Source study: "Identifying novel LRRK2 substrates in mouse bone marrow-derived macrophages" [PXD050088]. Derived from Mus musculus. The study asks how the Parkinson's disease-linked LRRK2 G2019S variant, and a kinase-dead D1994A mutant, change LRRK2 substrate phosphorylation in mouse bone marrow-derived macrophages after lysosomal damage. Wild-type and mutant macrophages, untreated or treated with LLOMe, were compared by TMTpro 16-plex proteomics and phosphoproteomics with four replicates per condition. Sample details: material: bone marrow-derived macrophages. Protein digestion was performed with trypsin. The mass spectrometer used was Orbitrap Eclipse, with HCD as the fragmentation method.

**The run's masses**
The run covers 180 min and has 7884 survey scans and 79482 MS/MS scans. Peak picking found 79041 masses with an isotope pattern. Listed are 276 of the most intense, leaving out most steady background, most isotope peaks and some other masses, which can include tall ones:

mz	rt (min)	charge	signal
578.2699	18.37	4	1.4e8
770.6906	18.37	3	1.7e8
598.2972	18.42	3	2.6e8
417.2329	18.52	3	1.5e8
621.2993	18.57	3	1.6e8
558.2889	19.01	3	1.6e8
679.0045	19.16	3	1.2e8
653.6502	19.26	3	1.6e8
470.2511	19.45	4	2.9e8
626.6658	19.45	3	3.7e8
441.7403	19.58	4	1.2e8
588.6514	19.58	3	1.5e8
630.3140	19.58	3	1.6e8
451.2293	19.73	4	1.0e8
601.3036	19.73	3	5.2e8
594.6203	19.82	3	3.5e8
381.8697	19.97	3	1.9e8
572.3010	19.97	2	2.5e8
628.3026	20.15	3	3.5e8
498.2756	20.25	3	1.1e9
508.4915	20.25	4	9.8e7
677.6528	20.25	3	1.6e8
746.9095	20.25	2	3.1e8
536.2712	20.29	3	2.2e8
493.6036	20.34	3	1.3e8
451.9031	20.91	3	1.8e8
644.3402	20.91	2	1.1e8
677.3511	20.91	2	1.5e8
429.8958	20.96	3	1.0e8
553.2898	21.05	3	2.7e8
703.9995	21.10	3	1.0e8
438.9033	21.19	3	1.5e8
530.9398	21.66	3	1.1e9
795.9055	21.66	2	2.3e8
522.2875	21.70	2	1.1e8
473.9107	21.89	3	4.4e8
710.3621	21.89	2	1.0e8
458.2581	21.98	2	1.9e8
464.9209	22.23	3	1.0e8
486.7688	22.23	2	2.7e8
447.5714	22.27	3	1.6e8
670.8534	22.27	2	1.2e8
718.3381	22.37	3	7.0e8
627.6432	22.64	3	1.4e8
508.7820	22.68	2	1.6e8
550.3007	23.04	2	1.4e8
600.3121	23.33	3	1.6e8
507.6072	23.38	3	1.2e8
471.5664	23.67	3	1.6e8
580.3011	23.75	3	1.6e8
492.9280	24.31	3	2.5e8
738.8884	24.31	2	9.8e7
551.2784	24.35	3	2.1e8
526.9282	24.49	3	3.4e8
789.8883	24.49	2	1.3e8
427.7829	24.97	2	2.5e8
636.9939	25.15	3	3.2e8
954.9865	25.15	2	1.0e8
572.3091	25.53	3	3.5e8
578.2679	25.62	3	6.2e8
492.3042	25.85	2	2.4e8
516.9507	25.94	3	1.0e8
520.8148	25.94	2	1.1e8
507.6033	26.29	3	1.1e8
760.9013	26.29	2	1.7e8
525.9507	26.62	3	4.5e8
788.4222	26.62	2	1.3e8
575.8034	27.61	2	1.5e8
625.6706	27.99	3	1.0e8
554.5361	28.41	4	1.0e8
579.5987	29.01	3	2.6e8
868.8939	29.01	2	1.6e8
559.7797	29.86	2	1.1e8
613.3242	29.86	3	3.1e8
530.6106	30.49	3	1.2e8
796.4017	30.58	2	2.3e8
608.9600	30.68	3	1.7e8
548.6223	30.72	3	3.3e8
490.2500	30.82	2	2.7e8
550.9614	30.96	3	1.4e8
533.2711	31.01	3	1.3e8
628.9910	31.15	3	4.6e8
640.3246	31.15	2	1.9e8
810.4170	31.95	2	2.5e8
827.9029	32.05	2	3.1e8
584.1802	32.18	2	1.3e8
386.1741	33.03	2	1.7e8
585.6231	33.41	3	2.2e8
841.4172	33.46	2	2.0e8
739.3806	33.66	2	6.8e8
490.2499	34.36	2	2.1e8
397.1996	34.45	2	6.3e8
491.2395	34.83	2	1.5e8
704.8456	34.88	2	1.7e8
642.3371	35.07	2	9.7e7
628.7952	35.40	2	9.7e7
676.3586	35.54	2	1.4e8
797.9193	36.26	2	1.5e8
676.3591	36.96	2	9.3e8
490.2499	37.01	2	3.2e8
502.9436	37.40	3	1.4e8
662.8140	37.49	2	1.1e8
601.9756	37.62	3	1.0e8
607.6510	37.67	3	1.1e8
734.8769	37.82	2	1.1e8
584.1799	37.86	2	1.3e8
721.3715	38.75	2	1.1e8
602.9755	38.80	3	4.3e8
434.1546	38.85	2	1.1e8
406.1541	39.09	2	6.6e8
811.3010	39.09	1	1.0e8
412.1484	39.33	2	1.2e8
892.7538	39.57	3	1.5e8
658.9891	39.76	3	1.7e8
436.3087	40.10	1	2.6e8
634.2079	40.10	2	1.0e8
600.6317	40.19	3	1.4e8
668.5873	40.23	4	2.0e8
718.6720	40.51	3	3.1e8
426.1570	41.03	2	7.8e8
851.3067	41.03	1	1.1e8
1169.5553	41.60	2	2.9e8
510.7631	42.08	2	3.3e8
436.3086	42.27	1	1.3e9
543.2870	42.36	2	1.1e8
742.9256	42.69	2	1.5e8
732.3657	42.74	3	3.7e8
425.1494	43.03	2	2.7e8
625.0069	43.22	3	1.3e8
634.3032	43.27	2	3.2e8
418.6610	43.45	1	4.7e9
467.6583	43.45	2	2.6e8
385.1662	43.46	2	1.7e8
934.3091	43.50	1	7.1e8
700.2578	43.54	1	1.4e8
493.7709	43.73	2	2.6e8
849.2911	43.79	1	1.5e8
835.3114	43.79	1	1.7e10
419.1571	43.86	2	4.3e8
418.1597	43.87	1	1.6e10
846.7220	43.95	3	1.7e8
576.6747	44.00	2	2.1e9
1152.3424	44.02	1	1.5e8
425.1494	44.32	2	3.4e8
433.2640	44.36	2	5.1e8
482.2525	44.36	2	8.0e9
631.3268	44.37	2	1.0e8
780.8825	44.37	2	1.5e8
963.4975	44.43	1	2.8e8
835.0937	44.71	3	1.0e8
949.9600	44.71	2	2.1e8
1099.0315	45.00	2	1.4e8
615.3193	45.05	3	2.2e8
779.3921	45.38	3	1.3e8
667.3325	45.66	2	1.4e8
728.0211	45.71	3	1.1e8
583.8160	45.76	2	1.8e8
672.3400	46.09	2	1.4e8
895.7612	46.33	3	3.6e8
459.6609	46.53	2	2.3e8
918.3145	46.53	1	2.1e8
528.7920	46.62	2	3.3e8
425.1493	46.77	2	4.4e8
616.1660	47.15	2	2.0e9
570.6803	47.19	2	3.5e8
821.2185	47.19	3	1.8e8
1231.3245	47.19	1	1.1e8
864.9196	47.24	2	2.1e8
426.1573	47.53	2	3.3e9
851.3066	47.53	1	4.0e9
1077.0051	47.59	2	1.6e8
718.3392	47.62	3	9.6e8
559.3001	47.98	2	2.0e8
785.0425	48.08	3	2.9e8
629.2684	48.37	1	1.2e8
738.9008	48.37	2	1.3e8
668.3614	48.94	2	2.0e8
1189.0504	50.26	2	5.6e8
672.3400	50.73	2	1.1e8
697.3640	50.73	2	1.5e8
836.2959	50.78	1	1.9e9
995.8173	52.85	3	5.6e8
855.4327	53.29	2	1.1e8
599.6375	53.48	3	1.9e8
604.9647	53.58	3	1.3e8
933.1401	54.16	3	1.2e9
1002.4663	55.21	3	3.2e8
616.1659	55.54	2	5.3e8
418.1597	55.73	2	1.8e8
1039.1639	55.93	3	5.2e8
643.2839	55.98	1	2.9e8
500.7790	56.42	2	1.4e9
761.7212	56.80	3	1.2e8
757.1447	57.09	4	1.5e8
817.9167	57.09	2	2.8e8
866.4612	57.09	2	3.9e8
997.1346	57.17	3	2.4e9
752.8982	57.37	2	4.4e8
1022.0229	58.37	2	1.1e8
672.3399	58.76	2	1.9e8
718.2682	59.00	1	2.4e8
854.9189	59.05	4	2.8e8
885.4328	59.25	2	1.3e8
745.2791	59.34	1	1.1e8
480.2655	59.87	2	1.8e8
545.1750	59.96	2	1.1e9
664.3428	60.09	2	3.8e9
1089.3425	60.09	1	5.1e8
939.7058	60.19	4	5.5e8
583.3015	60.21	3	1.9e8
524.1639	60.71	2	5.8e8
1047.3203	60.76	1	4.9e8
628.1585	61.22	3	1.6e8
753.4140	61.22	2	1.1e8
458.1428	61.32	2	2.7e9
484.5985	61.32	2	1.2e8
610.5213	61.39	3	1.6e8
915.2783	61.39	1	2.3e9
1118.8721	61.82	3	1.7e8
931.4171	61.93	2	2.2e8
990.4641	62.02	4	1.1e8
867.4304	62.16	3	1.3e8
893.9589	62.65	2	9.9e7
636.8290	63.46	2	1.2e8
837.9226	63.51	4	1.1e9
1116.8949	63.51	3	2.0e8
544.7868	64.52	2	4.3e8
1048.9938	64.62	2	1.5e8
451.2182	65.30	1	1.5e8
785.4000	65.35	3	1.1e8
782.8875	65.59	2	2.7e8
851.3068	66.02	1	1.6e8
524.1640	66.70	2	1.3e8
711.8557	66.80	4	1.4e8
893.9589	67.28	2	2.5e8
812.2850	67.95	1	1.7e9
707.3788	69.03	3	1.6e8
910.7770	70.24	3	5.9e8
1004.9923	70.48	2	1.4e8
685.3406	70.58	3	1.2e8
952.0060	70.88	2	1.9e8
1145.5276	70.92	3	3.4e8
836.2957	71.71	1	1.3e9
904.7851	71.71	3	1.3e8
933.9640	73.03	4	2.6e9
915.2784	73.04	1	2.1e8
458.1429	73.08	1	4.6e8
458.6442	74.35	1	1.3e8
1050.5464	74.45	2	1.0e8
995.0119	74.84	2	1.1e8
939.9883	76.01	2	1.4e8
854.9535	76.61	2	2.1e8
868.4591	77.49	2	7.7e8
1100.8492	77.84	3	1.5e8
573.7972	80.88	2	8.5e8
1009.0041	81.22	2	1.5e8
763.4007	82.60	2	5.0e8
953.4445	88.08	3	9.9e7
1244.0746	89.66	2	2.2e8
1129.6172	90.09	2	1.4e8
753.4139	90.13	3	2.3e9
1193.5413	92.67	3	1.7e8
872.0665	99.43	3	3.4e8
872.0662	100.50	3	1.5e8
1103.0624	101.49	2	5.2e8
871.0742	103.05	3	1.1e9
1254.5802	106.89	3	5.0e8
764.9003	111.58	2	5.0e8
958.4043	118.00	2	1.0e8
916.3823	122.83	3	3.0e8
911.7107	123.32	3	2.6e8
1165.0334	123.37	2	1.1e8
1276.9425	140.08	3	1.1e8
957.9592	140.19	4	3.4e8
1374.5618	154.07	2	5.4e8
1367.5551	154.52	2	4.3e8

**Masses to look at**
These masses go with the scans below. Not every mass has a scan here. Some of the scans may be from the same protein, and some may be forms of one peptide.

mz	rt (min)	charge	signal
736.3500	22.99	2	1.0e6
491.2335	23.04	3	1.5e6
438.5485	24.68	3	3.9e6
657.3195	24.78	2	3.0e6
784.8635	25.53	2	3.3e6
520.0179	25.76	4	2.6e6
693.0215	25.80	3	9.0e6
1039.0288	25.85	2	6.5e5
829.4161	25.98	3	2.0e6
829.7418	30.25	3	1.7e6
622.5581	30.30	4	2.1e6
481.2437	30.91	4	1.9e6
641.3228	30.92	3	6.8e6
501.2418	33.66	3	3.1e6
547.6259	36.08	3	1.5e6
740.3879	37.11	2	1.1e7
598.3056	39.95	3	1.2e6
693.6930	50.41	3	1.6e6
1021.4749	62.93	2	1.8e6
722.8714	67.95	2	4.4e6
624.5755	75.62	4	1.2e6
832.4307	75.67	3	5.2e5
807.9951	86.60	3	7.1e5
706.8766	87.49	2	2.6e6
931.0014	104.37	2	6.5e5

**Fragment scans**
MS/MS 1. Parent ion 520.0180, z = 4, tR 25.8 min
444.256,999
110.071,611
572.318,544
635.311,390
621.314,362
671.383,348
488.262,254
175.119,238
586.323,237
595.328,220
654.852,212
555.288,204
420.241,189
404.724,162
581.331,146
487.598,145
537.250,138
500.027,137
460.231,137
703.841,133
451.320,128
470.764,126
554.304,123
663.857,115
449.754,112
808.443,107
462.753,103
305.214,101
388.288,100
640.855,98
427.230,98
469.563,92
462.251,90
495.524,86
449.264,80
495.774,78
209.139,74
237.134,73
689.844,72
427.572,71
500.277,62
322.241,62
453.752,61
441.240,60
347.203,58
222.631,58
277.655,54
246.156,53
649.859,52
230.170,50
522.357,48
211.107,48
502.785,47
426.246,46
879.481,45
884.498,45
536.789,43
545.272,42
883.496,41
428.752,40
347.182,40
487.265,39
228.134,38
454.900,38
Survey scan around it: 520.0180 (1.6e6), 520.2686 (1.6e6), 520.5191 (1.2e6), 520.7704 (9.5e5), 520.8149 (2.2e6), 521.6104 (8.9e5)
Peptide call: [TMTpro]-DTTQRS[Phospho]PVHVQPTAR 95%
Protein: AHNAK nucleoprotein 2 (Ahnak2, A0A7N9VR94)
Annotated peaks: 175.119 = y1 | 246.156 = y2 | 347.203 = y3 | 444.256 = y4 | 222.631 = y4^2 | 572.318 = y5 | 671.383 = y6 | 808.443 = y7 | 404.724 = y7^2 | 502.785 = y9^2 | 420.241 = b1 | 453.752 = b5^2 | 537.250 = b6^2 | 635.311 = b8^2 | 703.841 = b9^2 | 469.563 = b9^3 | 545.272 = b11^3 | 426.246 = y4-18 | 427.230 = y4-17 | 554.304 = y5-18 | 555.288 = y5-17 | 277.655 = y5-18^2 | 488.262 = b6-98^2 | 536.789 = b7-98^2 | 586.323 = b8-98^2 | 654.852 = b9-98^2 | 495.524 = parent-98^4 | 209.139 = internal VH-28 | 228.134 = internal VQ | 237.134 = internal VH | 487.265 = internal TTQR | 110.071 = imm H | 305.214 = intact tag | 495.774 = parent-98^4 isotope

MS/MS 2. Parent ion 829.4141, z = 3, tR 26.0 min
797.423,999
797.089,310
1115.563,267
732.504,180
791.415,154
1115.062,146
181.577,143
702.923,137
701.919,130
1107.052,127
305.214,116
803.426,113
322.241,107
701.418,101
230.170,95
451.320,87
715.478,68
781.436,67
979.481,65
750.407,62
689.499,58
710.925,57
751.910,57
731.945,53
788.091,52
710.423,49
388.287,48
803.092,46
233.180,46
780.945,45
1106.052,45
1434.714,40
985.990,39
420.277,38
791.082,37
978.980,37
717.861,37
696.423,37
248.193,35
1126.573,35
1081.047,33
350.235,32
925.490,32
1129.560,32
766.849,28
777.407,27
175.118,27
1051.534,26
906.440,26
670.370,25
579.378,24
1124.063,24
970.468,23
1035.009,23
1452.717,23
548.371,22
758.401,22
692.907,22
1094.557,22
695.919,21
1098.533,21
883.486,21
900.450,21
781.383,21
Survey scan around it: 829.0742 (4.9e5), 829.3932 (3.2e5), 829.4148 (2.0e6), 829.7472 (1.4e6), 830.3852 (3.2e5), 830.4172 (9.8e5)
Peptide call: [TMTpro]-NGRY[Phospho]EGSSRNVSSEQK[TMTpro] 20%; [TMTpro]-NGRYEGSSRNVS[Phospho]SEQK[TMTpro] 10%; [TMTpro]-NGRYEGSSRNVSS[Phospho]EQK[TMTpro] 10%; [TMTpro]-NGRYEGSS[Phospho]RNVSSEQK[TMTpro] 10%
Protein: MAP/microtubule affinity-regulating kinase 3 (Mark3, Q03141), if the peptide is right
Annotated peaks (best match): 451.320 = y1 | 579.378 = y2 | 797.423 = y12-18^2 | 305.214 = intact tag

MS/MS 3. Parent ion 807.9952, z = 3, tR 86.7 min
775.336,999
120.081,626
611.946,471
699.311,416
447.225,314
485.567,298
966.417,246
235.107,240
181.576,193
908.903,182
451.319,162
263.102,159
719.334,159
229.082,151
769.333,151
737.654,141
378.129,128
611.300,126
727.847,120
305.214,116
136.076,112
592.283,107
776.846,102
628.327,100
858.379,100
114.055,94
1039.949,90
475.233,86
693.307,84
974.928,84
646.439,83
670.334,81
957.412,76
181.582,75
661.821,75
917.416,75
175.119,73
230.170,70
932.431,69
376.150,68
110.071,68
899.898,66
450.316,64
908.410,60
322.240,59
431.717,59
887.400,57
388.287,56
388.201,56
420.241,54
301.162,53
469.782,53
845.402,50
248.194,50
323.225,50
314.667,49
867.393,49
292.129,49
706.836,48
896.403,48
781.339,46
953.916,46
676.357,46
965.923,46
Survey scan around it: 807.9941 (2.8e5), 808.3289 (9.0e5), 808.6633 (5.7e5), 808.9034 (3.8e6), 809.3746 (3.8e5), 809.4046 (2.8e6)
Peptide call: [Acetyl]-ADFDTYDDRAYSSFGGGRGS[Phospho]R 98%
Protein: Eukaryotic translation initiation factor 4H (Eif4h, Q9WUK2)
Annotated peaks: 175.119 = y1 | 114.055 = b1 | 229.082 = b2 | 376.150 = b3 | 301.162 = y3-98 | 628.327 = y7-98 | 314.667 = y7-98^2 | 388.201 = y8-98^2 | 431.717 = y9-98^2 | 475.233 = y10-98^2 | 592.283 = y12-98^2 | 670.334 = y13-98^2 | 727.847 = y14-98^2 | 917.416 = y17-98^2 | 974.928 = y18-98^2 | 775.336 = parent-98^3 | 235.107 = internal AY | 263.102 = internal DF | 292.129 = internal SFG | 378.129 = internal DFD | 120.081 = imm F | 136.076 = imm Y

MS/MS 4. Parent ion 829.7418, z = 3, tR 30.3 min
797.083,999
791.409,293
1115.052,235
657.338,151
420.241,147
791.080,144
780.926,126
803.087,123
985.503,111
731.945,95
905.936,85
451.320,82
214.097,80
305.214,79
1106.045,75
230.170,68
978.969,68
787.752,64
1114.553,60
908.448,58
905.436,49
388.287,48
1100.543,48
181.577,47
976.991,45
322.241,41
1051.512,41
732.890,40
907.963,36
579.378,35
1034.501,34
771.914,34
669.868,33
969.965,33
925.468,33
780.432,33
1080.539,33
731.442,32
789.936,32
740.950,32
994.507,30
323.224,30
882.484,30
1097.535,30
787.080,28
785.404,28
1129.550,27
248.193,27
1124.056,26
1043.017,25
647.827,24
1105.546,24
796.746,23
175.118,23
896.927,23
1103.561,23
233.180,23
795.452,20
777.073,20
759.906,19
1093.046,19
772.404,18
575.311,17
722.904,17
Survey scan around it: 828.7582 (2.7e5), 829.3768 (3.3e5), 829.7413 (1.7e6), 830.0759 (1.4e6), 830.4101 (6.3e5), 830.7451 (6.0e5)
Peptide call: [TMTpro]-N[Deamidated]GRYEGS[Phospho]SRNVSSEQK[TMTpro] 85%
Protein: MAP/microtubule affinity-regulating kinase 3 (Mark3, Q03141)
Annotated peaks: 451.320 = y1 | 579.378 = y2 | 795.452 = y4 | 882.484 = y5 | 669.868 = y9^2 | 1034.501 = y15^2 | 420.241 = b1 | 925.468 = b5 | 732.890 = y11-98^2 | 985.503 = y15-98^2 | 908.448 = b5-17 | 1051.512 = b7-98 | 647.827 = b9-98^2 | 905.936 = b14-98^2 | 969.965 = b15-98^2 | 797.083 = parent-98^3 | 305.214 = intact tag

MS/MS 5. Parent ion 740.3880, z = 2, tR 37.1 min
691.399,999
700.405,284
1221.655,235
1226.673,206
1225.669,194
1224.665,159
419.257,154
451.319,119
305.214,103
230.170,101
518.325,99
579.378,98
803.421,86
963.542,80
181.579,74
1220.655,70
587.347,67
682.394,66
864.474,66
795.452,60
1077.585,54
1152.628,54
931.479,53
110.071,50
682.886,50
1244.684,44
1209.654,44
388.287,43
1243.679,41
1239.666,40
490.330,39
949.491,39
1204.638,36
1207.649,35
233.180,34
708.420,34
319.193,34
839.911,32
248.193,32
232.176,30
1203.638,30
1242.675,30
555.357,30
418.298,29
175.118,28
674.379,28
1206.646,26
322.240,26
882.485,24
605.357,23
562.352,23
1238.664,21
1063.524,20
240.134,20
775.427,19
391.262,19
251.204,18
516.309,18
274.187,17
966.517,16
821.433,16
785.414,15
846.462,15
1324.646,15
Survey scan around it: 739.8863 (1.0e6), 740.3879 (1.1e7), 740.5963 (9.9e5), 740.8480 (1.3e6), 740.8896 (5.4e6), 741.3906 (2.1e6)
Against scan 4, the neutral mass is about 1007.44 Da lighter. Recurring here: scan 4's y1, y2 and y4.
Peptide call: [TMTpro]-NVS[Phospho]SEQK[TMTpro] 85%; [TMTpro]-NVSS[Phospho]EQK[TMTpro] 15%
Protein: MAP/microtubule affinity-regulating kinase 3 (Mark3, Q03141)
Annotated peaks (best match): 451.319 = y1 | 579.378 = y2 | 708.420 = y3 | 795.452 = y4 | 419.257 = b1 | 518.325 = b2 | 562.352 = y2-17 | 864.474 = y5-98 | 963.542 = y6-98 | 587.347 = b3-98 | 674.379 = b4-98 | 803.421 = b5-98 | 931.479 = b6-98 | 391.262 = a1 | 490.330 = a2 | 691.399 = parent-98^2 | 305.214 = intact tag

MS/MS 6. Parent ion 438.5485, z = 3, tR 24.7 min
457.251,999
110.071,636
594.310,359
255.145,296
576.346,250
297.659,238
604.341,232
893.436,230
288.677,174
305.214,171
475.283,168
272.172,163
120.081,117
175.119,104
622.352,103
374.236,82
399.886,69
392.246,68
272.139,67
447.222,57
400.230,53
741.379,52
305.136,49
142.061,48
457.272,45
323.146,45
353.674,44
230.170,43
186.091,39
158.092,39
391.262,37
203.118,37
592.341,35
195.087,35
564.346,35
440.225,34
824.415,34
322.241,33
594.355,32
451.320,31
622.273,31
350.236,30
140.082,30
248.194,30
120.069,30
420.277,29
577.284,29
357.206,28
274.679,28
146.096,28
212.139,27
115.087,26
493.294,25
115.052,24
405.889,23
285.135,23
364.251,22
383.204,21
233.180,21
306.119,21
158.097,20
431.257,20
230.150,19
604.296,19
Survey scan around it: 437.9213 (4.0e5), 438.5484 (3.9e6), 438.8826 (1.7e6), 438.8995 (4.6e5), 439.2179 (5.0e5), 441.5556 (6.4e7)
Peptide call: [TMTpro]-ST[Phospho]FHGQPR 80%; [TMTpro]-S[Phospho]TFHGQPR 20%
Protein: MAP/microtubule affinity-regulating kinase 3 (Mark3, Q03141)
Annotated peaks (best match): 175.119 = y1 | 272.172 = y2 | 400.230 = y3 | 457.251 = y4 | 594.310 = y5 | 297.659 = y5^2 | 741.379 = y6 | 392.246 = b1 | 158.092 = y1-17 | 255.145 = y2-17 | 383.204 = y3-17 | 440.225 = y4-17 | 577.284 = y5-17 | 824.415 = y7-98 | 475.283 = b2-98 | 622.352 = b3-98 | 364.251 = a1 | 405.889 = parent-98^3 | 195.087 = internal HG | 285.135 = internal FH | 323.146 = internal HGQ | 110.071 = imm H | 120.081 = imm F | 305.214 = intact tag

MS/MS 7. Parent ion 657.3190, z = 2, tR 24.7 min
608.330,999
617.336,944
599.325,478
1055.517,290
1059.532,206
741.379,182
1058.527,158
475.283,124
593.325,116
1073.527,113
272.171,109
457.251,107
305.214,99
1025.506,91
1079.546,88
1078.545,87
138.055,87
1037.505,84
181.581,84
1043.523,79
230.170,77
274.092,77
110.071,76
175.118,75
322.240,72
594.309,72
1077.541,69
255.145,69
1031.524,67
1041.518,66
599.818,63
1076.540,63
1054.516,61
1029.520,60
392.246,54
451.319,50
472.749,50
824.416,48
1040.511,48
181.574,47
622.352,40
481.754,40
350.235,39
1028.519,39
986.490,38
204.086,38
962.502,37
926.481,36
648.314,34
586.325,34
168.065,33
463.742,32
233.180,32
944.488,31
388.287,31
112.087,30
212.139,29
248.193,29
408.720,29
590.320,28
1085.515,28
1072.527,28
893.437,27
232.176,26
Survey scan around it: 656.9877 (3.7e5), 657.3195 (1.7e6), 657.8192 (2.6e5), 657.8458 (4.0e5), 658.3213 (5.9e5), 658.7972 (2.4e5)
Peptide call: [TMTpro]-ST[Phospho]FHGQPR 98%
Protein: MAP/microtubule affinity-regulating kinase 3 (Mark3, Q03141)
Annotated peaks: 175.118 = y1 | 272.171 = y2 | 457.251 = y4 | 594.309 = y5 | 741.379 = y6 | 392.246 = b1 | 255.145 = y2-17 | 824.416 = y7-98 | 475.283 = b2-98 | 622.352 = b3-98 | 408.720 = b5-98^2 | 944.488 = b6-98 | 472.749 = b6-98^2 | 608.330 = parent-98^2 | 648.314 = parent-18^2 | 110.071 = imm H | 112.087 = imm R-17 | 305.214 = intact tag

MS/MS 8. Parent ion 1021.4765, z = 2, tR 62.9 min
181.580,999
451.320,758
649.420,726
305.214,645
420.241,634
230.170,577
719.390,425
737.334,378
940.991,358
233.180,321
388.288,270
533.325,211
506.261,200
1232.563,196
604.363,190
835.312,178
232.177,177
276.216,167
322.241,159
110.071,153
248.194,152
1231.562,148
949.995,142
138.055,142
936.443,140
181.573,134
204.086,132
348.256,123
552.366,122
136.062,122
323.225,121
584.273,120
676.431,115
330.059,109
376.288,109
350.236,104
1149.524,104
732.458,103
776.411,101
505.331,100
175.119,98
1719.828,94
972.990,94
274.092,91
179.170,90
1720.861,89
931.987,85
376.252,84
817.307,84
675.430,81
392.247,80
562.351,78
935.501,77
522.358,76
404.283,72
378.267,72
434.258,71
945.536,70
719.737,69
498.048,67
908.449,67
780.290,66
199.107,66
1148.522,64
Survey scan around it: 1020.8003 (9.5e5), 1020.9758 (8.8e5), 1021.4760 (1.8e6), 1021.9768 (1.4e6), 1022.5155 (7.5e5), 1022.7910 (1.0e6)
Peptide call: [TMTpro]-DIADGC[Carbamidomethyl]M[Oxidation]ET[Phospho]PTK[TMTpro] 99%
Protein: AHNAK nucleoprotein 2 (Ahnak2, A0A7N9VR94)
Annotated peaks: 451.320 = y1 | 552.366 = y2 | 649.420 = y3 | 420.241 = b1 | 533.325 = b2 | 604.363 = b3 | 719.390 = b4 | 776.411 = b5 | 936.443 = b6 | 732.458 = y4-98 | 1148.522 = b8-64 | 392.247 = a1 | 505.331 = a2 | 908.449 = a6 | 305.214 = intact tag

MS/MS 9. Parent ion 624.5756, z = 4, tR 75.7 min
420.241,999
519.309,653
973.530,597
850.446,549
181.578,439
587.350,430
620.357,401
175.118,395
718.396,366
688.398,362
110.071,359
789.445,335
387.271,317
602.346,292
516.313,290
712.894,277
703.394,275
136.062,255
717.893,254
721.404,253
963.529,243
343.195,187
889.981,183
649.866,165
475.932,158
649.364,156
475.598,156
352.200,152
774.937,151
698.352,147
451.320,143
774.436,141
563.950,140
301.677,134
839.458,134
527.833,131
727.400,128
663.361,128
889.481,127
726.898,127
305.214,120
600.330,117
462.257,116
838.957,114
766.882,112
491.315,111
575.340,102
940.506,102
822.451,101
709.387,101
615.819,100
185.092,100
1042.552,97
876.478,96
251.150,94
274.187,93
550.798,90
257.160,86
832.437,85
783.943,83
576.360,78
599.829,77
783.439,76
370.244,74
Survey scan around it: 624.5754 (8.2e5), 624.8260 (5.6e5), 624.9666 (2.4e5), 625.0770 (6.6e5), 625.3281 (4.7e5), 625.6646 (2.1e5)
Peptide call: [TMTpro]-DVTTELHVRS[Phospho]PSTTAELVR 99%
Protein: AHNAK nucleoprotein 2 (Ahnak2, A0A7N9VR94)
Annotated peaks: 175.118 = y1 | 274.187 = y2 | 387.271 = y3 | 516.313 = y4 | 587.350 = y5 | 688.398 = y6 | 789.445 = y7 | 876.478 = y8 | 973.530 = y9 | 698.352 = y12^2 | 766.882 = y13^2 | 420.241 = b1 | 519.309 = b2 | 620.357 = b3 | 721.404 = b4 | 850.446 = b5 | 963.529 = b6 | 550.798 = b7^2 | 600.330 = b8^2 | 257.160 = y2-17 | 370.244 = y3-17 | 1042.552 = y10-98 | 599.829 = y11-98^2 | 649.364 = y12-98^2 | 717.893 = y13-98^2 | 774.436 = y14-98^2 | 838.957 = y15-98^2 | 889.481 = y16-98^2 | 602.346 = b3-18 | 703.394 = b4-18 | 832.437 = b5-18 | 712.894 = b10-98^2 | 491.315 = a2 | 822.451 = a5 | 185.092 = internal PS | 251.150 = internal LH | 110.071 = imm H | 305.214 = intact tag | 649.866 = y12-98^2 isotope | 718.396 = y13-98^2 isotope | 774.937 = y14-98^2 isotope | 839.458 = y15-98^2 isotope | 889.981 = y16-98^2 isotope

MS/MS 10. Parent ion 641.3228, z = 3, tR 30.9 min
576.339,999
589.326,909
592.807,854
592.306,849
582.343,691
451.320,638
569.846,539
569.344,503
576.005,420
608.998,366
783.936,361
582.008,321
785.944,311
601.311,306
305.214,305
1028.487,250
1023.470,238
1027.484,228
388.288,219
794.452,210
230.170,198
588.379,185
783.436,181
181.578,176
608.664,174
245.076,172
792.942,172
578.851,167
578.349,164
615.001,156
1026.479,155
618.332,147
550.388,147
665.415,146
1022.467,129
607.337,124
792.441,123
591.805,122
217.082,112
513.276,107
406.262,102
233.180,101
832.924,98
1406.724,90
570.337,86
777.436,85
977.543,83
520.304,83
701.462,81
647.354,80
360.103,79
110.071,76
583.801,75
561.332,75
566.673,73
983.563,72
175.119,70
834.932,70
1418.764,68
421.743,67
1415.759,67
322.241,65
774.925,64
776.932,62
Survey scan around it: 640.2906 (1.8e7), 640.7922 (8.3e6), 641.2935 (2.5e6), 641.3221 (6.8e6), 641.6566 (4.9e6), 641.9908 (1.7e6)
Peptide call: [TMTpro]-TNS[Phospho]PRNS[Phospho]IHK[TMTpro] 99%
Protein: Rho GTPase-activating protein 24 (Arhgap24, Q8C4V1)
Annotated peaks: 451.320 = y1 | 588.379 = y2 | 701.462 = y3 | 618.332 = y7^2 | 406.262 = b1 | 520.304 = b2 | 569.344 = y7-98^2 | 589.326 = b3-98 | 421.743 = b5-98^2 | 608.664 = parent-98^3 | 110.071 = imm H | 305.214 = intact tag | 569.846 = y7-98^2 isotope | 608.998 = parent-98^3 isotope

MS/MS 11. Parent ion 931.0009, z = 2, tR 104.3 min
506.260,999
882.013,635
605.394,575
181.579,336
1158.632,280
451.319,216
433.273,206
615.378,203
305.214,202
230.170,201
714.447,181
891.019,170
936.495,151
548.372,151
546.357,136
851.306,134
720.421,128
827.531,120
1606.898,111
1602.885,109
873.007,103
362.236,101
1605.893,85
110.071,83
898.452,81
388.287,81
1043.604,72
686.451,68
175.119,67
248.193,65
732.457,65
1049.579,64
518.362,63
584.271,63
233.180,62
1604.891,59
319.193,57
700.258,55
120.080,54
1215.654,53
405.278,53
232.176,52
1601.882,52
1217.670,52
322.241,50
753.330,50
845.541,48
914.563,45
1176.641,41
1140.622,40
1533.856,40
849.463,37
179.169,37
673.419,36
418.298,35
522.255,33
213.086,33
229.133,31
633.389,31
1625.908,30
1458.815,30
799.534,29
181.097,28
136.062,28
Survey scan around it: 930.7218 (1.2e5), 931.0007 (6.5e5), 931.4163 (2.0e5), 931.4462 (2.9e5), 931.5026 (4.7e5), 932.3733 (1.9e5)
Peptide call: [TMTpro]-GALS[Phospho]VISEDGPK[TMTpro] 95%; [TMTpro]-GALSVIS[Phospho]EDGPK[TMTpro] 5%
Protein: FHF complex subunit HOOK interacting protein 2A (Fhip2a, Q8CDM8)
Annotated peaks (best match): 451.319 = y1 | 548.372 = y2 | 605.394 = y3 | 720.421 = y4 | 849.463 = y5 | 936.495 = y6 | 1049.579 = y7 | 362.236 = b1 | 433.273 = b2 | 546.357 = b3 | 1217.670 = y9-98 | 615.378 = b4-98 | 714.447 = b5-98 | 827.531 = b6-98 | 914.563 = b7-98 | 1043.604 = b8-98 | 1158.632 = b9-98 | 1215.654 = b10-98 | 405.278 = a2 | 518.362 = a3 | 882.013 = parent-98^2 | 305.214 = intact tag

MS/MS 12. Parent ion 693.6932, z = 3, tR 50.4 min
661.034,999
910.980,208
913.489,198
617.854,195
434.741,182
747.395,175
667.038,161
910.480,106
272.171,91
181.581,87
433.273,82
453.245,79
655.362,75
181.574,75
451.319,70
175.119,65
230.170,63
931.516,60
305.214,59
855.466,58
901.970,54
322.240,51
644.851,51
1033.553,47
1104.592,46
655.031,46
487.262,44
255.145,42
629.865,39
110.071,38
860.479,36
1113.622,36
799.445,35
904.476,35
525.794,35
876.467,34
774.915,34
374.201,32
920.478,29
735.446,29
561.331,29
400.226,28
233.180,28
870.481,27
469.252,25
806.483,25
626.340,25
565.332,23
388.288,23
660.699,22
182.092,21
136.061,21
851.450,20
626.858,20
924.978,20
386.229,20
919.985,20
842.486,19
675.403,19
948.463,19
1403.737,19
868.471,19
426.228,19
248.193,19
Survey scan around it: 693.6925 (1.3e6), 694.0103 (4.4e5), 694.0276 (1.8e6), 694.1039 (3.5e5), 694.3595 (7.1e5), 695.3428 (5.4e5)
Peptide call: [TMTpro]-QQADLALS[Phospho]PQRGASPR 99%
Protein: Neuron navigator 1 (Nav1, A0A589P973)
Annotated peaks: 175.119 = y1 | 272.171 = y2 | 487.262 = y5 | 868.471 = y8 | 434.741 = y8^2 | 433.273 = b1 | 561.331 = b2 | 747.395 = b4 | 860.479 = b5 | 931.516 = b6 | 255.145 = y2-17 | 469.252 = y5-18 | 626.340 = y6-17 | 851.450 = y8-17 | 426.228 = y8-17^2 | 525.794 = y10-98^2 | 617.854 = y12-98^2 | 774.915 = y15-98^2 | 1113.622 = b8-98 | 855.466 = b14-98^2 | 661.034 = parent-98^3 | 305.214 = intact tag

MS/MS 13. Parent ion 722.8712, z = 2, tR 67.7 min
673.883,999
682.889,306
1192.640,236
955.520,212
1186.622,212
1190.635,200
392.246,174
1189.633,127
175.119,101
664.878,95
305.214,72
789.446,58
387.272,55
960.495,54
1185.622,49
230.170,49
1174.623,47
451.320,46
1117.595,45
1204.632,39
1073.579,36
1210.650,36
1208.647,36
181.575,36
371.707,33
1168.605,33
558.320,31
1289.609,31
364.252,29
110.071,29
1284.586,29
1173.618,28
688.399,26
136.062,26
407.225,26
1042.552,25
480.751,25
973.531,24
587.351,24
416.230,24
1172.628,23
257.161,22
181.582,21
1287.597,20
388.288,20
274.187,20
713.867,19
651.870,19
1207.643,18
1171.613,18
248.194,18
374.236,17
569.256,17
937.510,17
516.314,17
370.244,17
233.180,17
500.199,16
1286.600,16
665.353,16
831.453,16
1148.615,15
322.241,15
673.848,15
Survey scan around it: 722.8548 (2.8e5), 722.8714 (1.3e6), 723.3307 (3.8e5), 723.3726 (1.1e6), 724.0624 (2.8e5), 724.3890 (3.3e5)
Relative to scan 9, the neutral mass is about 1050.55 Da lighter. Recurring here: that scan's y1, y2, y3, y4, y5, y6, y7 and y9.
Peptide call: [TMTpro]-S[Phospho]PSTTAELVR 60%; [TMTpro]-SPS[Phospho]TTAELVR 40%
Protein: AHNAK nucleoprotein 2 (Ahnak2, A0A7N9VR94)
Annotated peaks (best match): 175.119 = y1 | 274.187 = y2 | 387.272 = y3 | 516.314 = y4 | 587.351 = y5 | 688.399 = y6 | 789.446 = y7 | 973.531 = y9 | 257.161 = y2-17 | 370.244 = y3-17 | 955.520 = y9-18 | 558.320 = b3-98 | 831.453 = b6-98 | 960.495 = b7-98 | 1073.579 = b8-98 | 673.883 = parent-98^2 | 713.867 = parent-18^2 | 305.214 = intact tag

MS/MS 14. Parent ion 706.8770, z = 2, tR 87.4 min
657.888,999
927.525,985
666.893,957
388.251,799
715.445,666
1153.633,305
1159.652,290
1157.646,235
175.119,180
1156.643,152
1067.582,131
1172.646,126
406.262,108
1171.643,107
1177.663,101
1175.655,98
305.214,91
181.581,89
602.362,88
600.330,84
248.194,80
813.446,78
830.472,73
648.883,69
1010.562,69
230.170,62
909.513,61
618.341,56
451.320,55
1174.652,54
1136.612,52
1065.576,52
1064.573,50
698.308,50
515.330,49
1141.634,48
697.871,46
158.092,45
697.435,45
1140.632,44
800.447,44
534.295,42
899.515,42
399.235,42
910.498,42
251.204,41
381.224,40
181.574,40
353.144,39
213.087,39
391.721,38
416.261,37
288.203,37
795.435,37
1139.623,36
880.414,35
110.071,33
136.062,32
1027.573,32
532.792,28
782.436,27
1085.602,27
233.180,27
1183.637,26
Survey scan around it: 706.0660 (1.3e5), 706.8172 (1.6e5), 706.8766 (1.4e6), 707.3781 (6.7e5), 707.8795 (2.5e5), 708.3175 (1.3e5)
Peptide call: [TMTpro]-T[Phospho]PDLSVQLR 99%
Protein: AHNAK nucleoprotein 2 (Ahnak2, A0A7N9VR94)
Annotated peaks: 175.119 = y1 | 288.203 = y2 | 416.261 = y3 | 515.330 = y4 | 602.362 = y5 | 715.445 = y6 | 830.472 = y7 | 927.525 = y8 | 698.308 = b3 | 158.092 = y1-17 | 399.235 = y3-17 | 697.435 = y6-18 | 813.446 = y7-17 | 909.513 = y8-18 | 910.498 = y8-17 | 600.330 = b3-98 | 800.447 = b5-98 | 880.414 = b5-18 | 899.515 = b6-98 | 1027.573 = b7-98 | 657.888 = parent-98^2 | 697.871 = parent-18^2 | 213.087 = internal PD | 305.214 = intact tag

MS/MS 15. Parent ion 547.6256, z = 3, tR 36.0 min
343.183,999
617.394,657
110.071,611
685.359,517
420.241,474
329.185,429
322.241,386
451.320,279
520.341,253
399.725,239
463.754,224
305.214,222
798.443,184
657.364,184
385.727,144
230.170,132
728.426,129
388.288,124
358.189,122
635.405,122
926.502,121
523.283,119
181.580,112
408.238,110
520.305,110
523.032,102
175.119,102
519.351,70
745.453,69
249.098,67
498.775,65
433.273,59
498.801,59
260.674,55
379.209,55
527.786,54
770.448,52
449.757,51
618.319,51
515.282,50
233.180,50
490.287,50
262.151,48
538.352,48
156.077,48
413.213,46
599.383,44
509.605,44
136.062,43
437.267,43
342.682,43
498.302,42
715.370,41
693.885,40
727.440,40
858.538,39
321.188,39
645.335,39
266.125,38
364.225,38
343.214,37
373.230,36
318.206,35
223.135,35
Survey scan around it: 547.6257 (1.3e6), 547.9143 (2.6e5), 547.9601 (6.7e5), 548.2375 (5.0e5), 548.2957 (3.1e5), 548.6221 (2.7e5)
Peptide call: [TMTpro]-DQHLQPS[Phospho]K[TMTpro] 99%
Protein: Semaphorin-4A (Sema4a, Q62178)
Annotated peaks: 451.320 = y1 | 618.319 = y2 | 715.370 = y3 | 358.189 = y3^2 | 420.241 = b1 | 685.359 = b3 | 343.183 = b3^2 | 798.443 = b4 | 399.725 = b4^2 | 926.502 = b5 | 463.754 = b5^2 | 520.341 = y2-98 | 260.674 = y2-98^2 | 617.394 = y3-98 | 745.453 = y4-98 | 373.230 = y4-98^2 | 413.213 = y4-18^2 | 858.538 = y5-98 | 498.302 = y6-98^2 | 520.305 = a2 | 657.364 = a3 | 770.448 = a4 | 266.125 = internal QH | 379.209 = internal QHL | 110.071 = imm H | 305.214 = intact tag

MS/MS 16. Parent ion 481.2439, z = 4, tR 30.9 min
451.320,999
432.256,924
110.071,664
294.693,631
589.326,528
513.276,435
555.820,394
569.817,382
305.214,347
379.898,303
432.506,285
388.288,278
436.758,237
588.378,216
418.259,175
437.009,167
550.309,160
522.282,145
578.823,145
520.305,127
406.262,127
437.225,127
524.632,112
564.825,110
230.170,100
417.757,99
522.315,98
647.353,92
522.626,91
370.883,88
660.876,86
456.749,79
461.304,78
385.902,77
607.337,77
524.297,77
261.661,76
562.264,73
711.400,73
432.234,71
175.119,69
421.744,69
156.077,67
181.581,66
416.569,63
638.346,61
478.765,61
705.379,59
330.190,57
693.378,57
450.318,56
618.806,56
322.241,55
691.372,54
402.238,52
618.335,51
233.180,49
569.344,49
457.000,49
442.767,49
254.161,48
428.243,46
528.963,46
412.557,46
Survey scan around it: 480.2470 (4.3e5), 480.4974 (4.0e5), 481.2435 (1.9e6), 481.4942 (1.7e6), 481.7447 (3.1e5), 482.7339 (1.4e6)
The same neutral mass as scan 10, in a different charge state and at about the same time. Shared peaks include scan 10's b1, b2, y1, y2 and y7^2.
Peptide call: [TMTpro]-TNS[Phospho]PRNS[Phospho]IHK[TMTpro] 99%
Protein: Rho GTPase-activating protein 24 (Arhgap24, Q8C4V1)
Annotated peaks: 451.320 = y1 | 588.378 = y2 | 294.693 = y2^2 | 618.335 = y7^2 | 412.557 = y7^3 | 406.262 = b1 | 520.305 = b2 | 442.767 = y5-98^2 | 569.344 = y7-98^2 | 589.326 = b3-98 | 421.744 = b5-98^2 | 478.765 = b6-98^2 | 562.264 = b7-98^2 | 618.806 = b8-98^2 | 456.749 = parent-98^4 | 110.071 = imm H | 305.214 = intact tag | 457.000 = parent-98^4 isotope

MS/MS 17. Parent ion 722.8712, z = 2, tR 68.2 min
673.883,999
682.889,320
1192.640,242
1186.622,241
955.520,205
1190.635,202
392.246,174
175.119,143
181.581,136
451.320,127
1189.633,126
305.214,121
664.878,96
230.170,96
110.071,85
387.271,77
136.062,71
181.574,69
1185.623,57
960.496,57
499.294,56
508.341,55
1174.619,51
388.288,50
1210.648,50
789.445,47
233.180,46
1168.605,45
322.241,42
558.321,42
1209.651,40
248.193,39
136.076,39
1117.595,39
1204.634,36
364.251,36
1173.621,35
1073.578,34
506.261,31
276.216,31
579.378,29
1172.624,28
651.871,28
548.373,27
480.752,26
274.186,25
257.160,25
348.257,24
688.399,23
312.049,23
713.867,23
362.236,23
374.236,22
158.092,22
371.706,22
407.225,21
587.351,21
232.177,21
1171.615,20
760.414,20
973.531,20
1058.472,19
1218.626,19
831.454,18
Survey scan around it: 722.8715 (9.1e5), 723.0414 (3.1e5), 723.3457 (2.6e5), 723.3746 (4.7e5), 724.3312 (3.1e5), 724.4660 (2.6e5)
Against scan 9, the neutral mass is about 1050.55 Da lighter. The peaks in common include that scan's y1, y2, y3, y5, y6 and y7.
Peptide call: [TMTpro]-SPS[Phospho]TTAELVR 75%; [TMTpro]-S[Phospho]PSTTAELVR 20%
Protein: AHNAK nucleoprotein 2 (Ahnak2, A0A7N9VR94)
Annotated peaks (best match): 175.119 = y1 | 274.186 = y2 | 387.271 = y3 | 587.351 = y5 | 688.399 = y6 | 789.445 = y7 | 392.246 = b1 | 1058.472 = b7 | 158.092 = y1-17 | 257.160 = y2-17 | 955.520 = y9-98 | 558.321 = b3-98 | 760.414 = b5-98 | 831.454 = b6-98 | 960.496 = b7-98 | 1073.578 = b8-98 | 364.251 = a1 | 673.883 = parent-98^2 | 713.867 = parent-18^2 | 305.214 = intact tag

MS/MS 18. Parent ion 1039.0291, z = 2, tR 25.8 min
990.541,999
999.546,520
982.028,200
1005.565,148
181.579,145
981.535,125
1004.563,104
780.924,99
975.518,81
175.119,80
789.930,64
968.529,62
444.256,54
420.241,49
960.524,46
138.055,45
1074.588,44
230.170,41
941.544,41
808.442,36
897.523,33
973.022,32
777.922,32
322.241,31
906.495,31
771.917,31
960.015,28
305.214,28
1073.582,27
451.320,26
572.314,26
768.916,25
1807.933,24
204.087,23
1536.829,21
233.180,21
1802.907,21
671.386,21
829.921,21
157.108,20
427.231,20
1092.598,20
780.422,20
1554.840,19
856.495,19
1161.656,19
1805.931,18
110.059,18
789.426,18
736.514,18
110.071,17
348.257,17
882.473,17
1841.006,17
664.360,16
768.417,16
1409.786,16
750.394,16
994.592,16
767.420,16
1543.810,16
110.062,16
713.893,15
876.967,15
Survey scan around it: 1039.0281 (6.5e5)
The same neutral mass as scan 1, in a different charge state and at about the same time. Shared peaks include that scan's b1, y1, y4, y5, y6 and y7.
Peptide call: [TMTpro]-DTTQRS[Phospho]PVHVQPTAR 99%
Protein: AHNAK nucleoprotein 2 (Ahnak2, A0A7N9VR94)
Annotated peaks: 175.119 = y1 | 444.256 = y4 | 572.314 = y5 | 671.386 = y6 | 808.442 = y7 | 1004.563 = y9 | 420.241 = b1 | 750.394 = b4 | 906.495 = b5 | 157.108 = y1-18 | 427.231 = y4-17 | 1073.582 = y10-98 | 780.422 = y14-98^2 | 975.518 = b6-98 | 768.417 = b11-98^2 | 110.071 = imm H | 305.214 = intact tag | 768.916 = b11-98^2 isotope

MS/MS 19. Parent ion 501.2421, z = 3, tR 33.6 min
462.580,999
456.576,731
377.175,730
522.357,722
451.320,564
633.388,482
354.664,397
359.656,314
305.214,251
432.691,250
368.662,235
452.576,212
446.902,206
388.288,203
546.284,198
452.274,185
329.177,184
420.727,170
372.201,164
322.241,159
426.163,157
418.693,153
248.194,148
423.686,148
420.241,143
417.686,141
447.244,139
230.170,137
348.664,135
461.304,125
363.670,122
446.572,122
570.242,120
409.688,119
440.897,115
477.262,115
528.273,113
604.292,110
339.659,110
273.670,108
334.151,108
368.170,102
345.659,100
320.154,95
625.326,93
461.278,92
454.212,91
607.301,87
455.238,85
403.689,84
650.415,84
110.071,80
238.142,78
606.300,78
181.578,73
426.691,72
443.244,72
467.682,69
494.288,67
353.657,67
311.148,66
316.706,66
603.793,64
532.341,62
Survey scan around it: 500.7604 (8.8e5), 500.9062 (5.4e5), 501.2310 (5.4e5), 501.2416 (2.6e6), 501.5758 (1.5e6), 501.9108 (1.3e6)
Peptide call: no confident match

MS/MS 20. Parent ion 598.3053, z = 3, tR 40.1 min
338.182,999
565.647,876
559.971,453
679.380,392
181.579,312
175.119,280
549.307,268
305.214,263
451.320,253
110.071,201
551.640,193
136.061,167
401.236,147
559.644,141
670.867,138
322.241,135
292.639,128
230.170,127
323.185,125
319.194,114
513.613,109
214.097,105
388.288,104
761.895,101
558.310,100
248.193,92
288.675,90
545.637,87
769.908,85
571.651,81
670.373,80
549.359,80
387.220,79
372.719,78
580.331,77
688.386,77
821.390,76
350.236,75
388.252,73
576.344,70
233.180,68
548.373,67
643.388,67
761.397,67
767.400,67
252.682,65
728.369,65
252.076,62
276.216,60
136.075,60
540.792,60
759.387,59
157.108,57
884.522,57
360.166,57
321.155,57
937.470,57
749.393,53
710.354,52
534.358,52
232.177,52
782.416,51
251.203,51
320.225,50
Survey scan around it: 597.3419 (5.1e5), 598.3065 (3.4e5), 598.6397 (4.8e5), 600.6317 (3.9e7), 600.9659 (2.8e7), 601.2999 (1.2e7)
Peptide call: [TMTpro]-RDS[Phospho]VLAASRDYR 99%
Protein: Inositol 1,4,5-trisphosphate-gated calcium channel ITPR1 (Itpr1, P11881)
Annotated peaks: 175.119 = y1 | 338.182 = y2 | 576.344 = b2 | 288.675 = b2^2 | 728.369 = b10^2 | 157.108 = y1-18 | 321.155 = y2-17 | 821.390 = y7-17 | 323.185 = b3-98^2 | 372.719 = b4-98^2 | 679.380 = b10-98^2 | 565.647 = parent-98^3 | 136.075 = imm Y | 305.214 = intact tag

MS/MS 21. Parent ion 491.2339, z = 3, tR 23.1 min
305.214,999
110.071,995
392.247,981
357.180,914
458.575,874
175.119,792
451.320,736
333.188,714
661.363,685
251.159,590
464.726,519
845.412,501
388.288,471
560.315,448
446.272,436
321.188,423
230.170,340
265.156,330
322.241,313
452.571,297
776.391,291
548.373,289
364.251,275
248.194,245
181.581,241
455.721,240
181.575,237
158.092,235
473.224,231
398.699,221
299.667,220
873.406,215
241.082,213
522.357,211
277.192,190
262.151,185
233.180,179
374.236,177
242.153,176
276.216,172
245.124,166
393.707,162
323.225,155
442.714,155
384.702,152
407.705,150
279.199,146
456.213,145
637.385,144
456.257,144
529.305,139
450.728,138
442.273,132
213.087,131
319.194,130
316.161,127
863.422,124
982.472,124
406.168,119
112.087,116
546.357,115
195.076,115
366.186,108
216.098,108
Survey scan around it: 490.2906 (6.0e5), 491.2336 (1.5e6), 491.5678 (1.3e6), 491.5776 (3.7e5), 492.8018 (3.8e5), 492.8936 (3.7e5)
Peptide call: [TMTpro]-SHS[Phospho]DTNIASR 99%
Protein: Run domain Beclin-1-interacting and cysteine-rich domain-containing protein (Rubcn, Q80U62)
Annotated peaks: 175.119 = y1 | 262.151 = y2 | 333.188 = y3 | 446.272 = y4 | 560.315 = y5 | 661.363 = y6 | 776.391 = y7 | 392.247 = b1 | 529.305 = b2 | 265.156 = b2^2 | 406.168 = b4^2 | 158.092 = y1-17 | 245.124 = y2-17 | 316.161 = y3-17 | 845.412 = y8-98 | 982.472 = y9-98 | 299.667 = b3-98^2 | 357.180 = b4-98^2 | 407.705 = b5-98^2 | 464.726 = b6-98^2 | 364.251 = a1 | 458.575 = parent-98^3 | 216.098 = internal TN | 110.071 = imm H | 112.087 = imm R-17 | 305.214 = intact tag

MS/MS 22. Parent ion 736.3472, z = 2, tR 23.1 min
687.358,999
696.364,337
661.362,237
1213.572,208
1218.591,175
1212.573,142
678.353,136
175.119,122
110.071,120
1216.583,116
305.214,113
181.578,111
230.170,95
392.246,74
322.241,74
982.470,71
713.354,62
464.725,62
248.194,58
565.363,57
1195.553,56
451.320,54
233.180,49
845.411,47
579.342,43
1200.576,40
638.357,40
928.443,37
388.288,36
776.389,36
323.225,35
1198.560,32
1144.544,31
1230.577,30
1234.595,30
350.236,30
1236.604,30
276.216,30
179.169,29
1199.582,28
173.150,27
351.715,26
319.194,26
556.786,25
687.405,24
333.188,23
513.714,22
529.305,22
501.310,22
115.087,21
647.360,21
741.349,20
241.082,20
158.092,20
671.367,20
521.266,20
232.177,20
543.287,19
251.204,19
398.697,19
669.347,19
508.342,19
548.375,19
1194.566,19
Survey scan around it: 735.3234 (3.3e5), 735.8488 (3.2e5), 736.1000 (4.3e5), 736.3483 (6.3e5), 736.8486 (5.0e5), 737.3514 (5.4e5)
The same neutral mass as scan 21, at another charge and at about the same time. Recurring here: that scan's b1, b2, y1, y3, y6 and y7.
Peptide call: [TMTpro]-SHS[Phospho]DTNIASR 99%
Protein: Run domain Beclin-1-interacting and cysteine-rich domain-containing protein (Rubcn, Q80U62)
Annotated peaks: 175.119 = y1 | 333.188 = y3 | 661.362 = y6 | 776.389 = y7 | 392.246 = b1 | 529.305 = b2 | 513.714 = b6^2 | 158.092 = y1-17 | 543.287 = y5-17 | 845.411 = y8-98 | 982.470 = y9-98 | 713.354 = b4-98 | 928.443 = b6-98 | 464.725 = b6-98^2 | 521.266 = b7-98^2 | 556.786 = b8-98^2 | 501.310 = a2 | 687.358 = parent-98^2 | 110.071 = imm H | 305.214 = intact tag

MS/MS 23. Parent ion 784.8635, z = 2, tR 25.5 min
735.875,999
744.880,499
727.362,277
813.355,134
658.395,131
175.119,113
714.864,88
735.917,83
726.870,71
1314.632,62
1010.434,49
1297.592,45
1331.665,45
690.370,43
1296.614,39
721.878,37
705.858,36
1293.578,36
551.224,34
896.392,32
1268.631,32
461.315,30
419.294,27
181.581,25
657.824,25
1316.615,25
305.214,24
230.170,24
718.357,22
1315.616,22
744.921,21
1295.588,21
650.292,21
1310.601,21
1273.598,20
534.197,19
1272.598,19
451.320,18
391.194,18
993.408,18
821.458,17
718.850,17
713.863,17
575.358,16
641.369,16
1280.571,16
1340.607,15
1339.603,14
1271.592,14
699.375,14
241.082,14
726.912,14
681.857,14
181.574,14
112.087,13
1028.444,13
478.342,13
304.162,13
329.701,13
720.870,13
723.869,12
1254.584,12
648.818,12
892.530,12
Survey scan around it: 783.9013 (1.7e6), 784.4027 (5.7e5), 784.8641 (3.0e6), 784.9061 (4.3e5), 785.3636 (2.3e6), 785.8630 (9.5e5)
Peptide call: [TMTpro]-RNT[Phospho]YVC[Carbamidomethyl]SER 99%
Protein: MAP/microtubule affinity-regulating kinase 3 (Mark3, Q03141)
Annotated peaks: 175.119 = y1 | 304.162 = y2 | 391.194 = y3 | 551.224 = y4 | 650.292 = y5 | 813.355 = y6 | 461.315 = b1 | 575.358 = b2 | 534.197 = y4-17 | 896.392 = y7-98 | 1010.434 = y8-98 | 658.395 = b3-98 | 821.458 = b4-98 | 648.818 = b8-98^2 | 735.875 = parent-98^2 | 112.087 = imm R-17 | 305.214 = intact tag

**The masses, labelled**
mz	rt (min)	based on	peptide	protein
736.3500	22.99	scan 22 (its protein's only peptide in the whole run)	[TMTpro]-SHS[Phospho]DTNIASR	Rubcn (rests on one peptide)
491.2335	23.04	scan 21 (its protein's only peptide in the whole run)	[TMTpro]-SHS[Phospho]DTNIASR	Rubcn (rests on one peptide)
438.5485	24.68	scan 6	[TMTpro]-ST[Phospho]FHGQPR (site uncertain)	Mark3
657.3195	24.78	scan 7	[TMTpro]-ST[Phospho]FHGQPR	Mark3
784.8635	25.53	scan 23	[TMTpro]-RNT[Phospho]YVC[Carbamidomethyl]SER	Mark3
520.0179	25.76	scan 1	[TMTpro]-DTTQRS[Phospho]PVHVQPTAR	Ahnak2
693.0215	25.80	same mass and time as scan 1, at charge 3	[TMTpro]-DTTQRS[Phospho]PVHVQPTAR	Ahnak2
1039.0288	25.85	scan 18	[TMTpro]-DTTQRS[Phospho]PVHVQPTAR	Ahnak2
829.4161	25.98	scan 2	[TMTpro]-NGRY[Phospho]EGSSRNVSSEQK[TMTpro] (only a guess)	Mark3, if the peptide is right
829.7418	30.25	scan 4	[TMTpro]-N[Deamidated]GRYEGS[Phospho]SRNVSSEQK[TMTpro]	Mark3
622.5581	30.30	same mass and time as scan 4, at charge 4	[TMTpro]-N[Deamidated]GRYEGS[Phospho]SRNVSSEQK[TMTpro]	Mark3
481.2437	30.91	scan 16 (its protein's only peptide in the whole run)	[TMTpro]-TNS[Phospho]PRNS[Phospho]IHK[TMTpro]	Arhgap24 (rests on one peptide)
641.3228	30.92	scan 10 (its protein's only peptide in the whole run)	[TMTpro]-TNS[Phospho]PRNS[Phospho]IHK[TMTpro]	Arhgap24 (rests on one peptide)
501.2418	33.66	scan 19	not assigned	-
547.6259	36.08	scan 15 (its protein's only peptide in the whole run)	[TMTpro]-DQHLQPS[Phospho]K[TMTpro]	Sema4a (rests on one peptide)
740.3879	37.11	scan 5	[TMTpro]-NVS[Phospho]SEQK[TMTpro] (site uncertain)	Mark3
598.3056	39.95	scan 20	[TMTpro]-RDS[Phospho]VLAASRDYR	Itpr1
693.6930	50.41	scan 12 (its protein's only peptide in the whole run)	[TMTpro]-QQADLALS[Phospho]PQRGASPR	Nav1 (rests on one peptide)
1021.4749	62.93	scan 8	[TMTpro]-DIADGC[Carbamidomethyl]M[Oxidation]ET[Phospho]PTK[TMTpro]	Ahnak2
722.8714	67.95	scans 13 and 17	[TMTpro]-SPS[Phospho]TTAELVR (site uncertain)	Ahnak2
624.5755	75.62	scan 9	[TMTpro]-DVTTELHVRS[Phospho]PSTTAELVR	Ahnak2
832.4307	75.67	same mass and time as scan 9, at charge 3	[TMTpro]-DVTTELHVRS[Phospho]PSTTAELVR	Ahnak2
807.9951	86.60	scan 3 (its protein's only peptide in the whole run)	[Acetyl]-ADFDTYDDRAYSSFGGGRGS[Phospho]R	Eif4h (rests on one peptide)
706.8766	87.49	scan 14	[TMTpro]-T[Phospho]PDLSVQLR	Ahnak2
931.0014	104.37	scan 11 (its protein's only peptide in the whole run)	[TMTpro]-GALS[Phospho]VISEDGPK[TMTpro] (site uncertain)	Fhip2a (rests on one peptide)

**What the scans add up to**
- Scans 1, 8, 9, 13, 14, 17 and 18: 5 peptides of AHNAK nucleoprotein 2 (Ahnak2, A0A7N9VR94). These scans cover residues 213-224, 1750-1758, 2823-2841 and 3378-3392 of its 3501 residues.
- Scans 4, 5, 6, 7 and 23: 4 peptides of MAP/microtubule affinity-regulating kinase 3 (Mark3, Q03141). These scans cover residues 505-513, 563-570 and 632-647 of its 753 residues. Scan 2 may belong here too.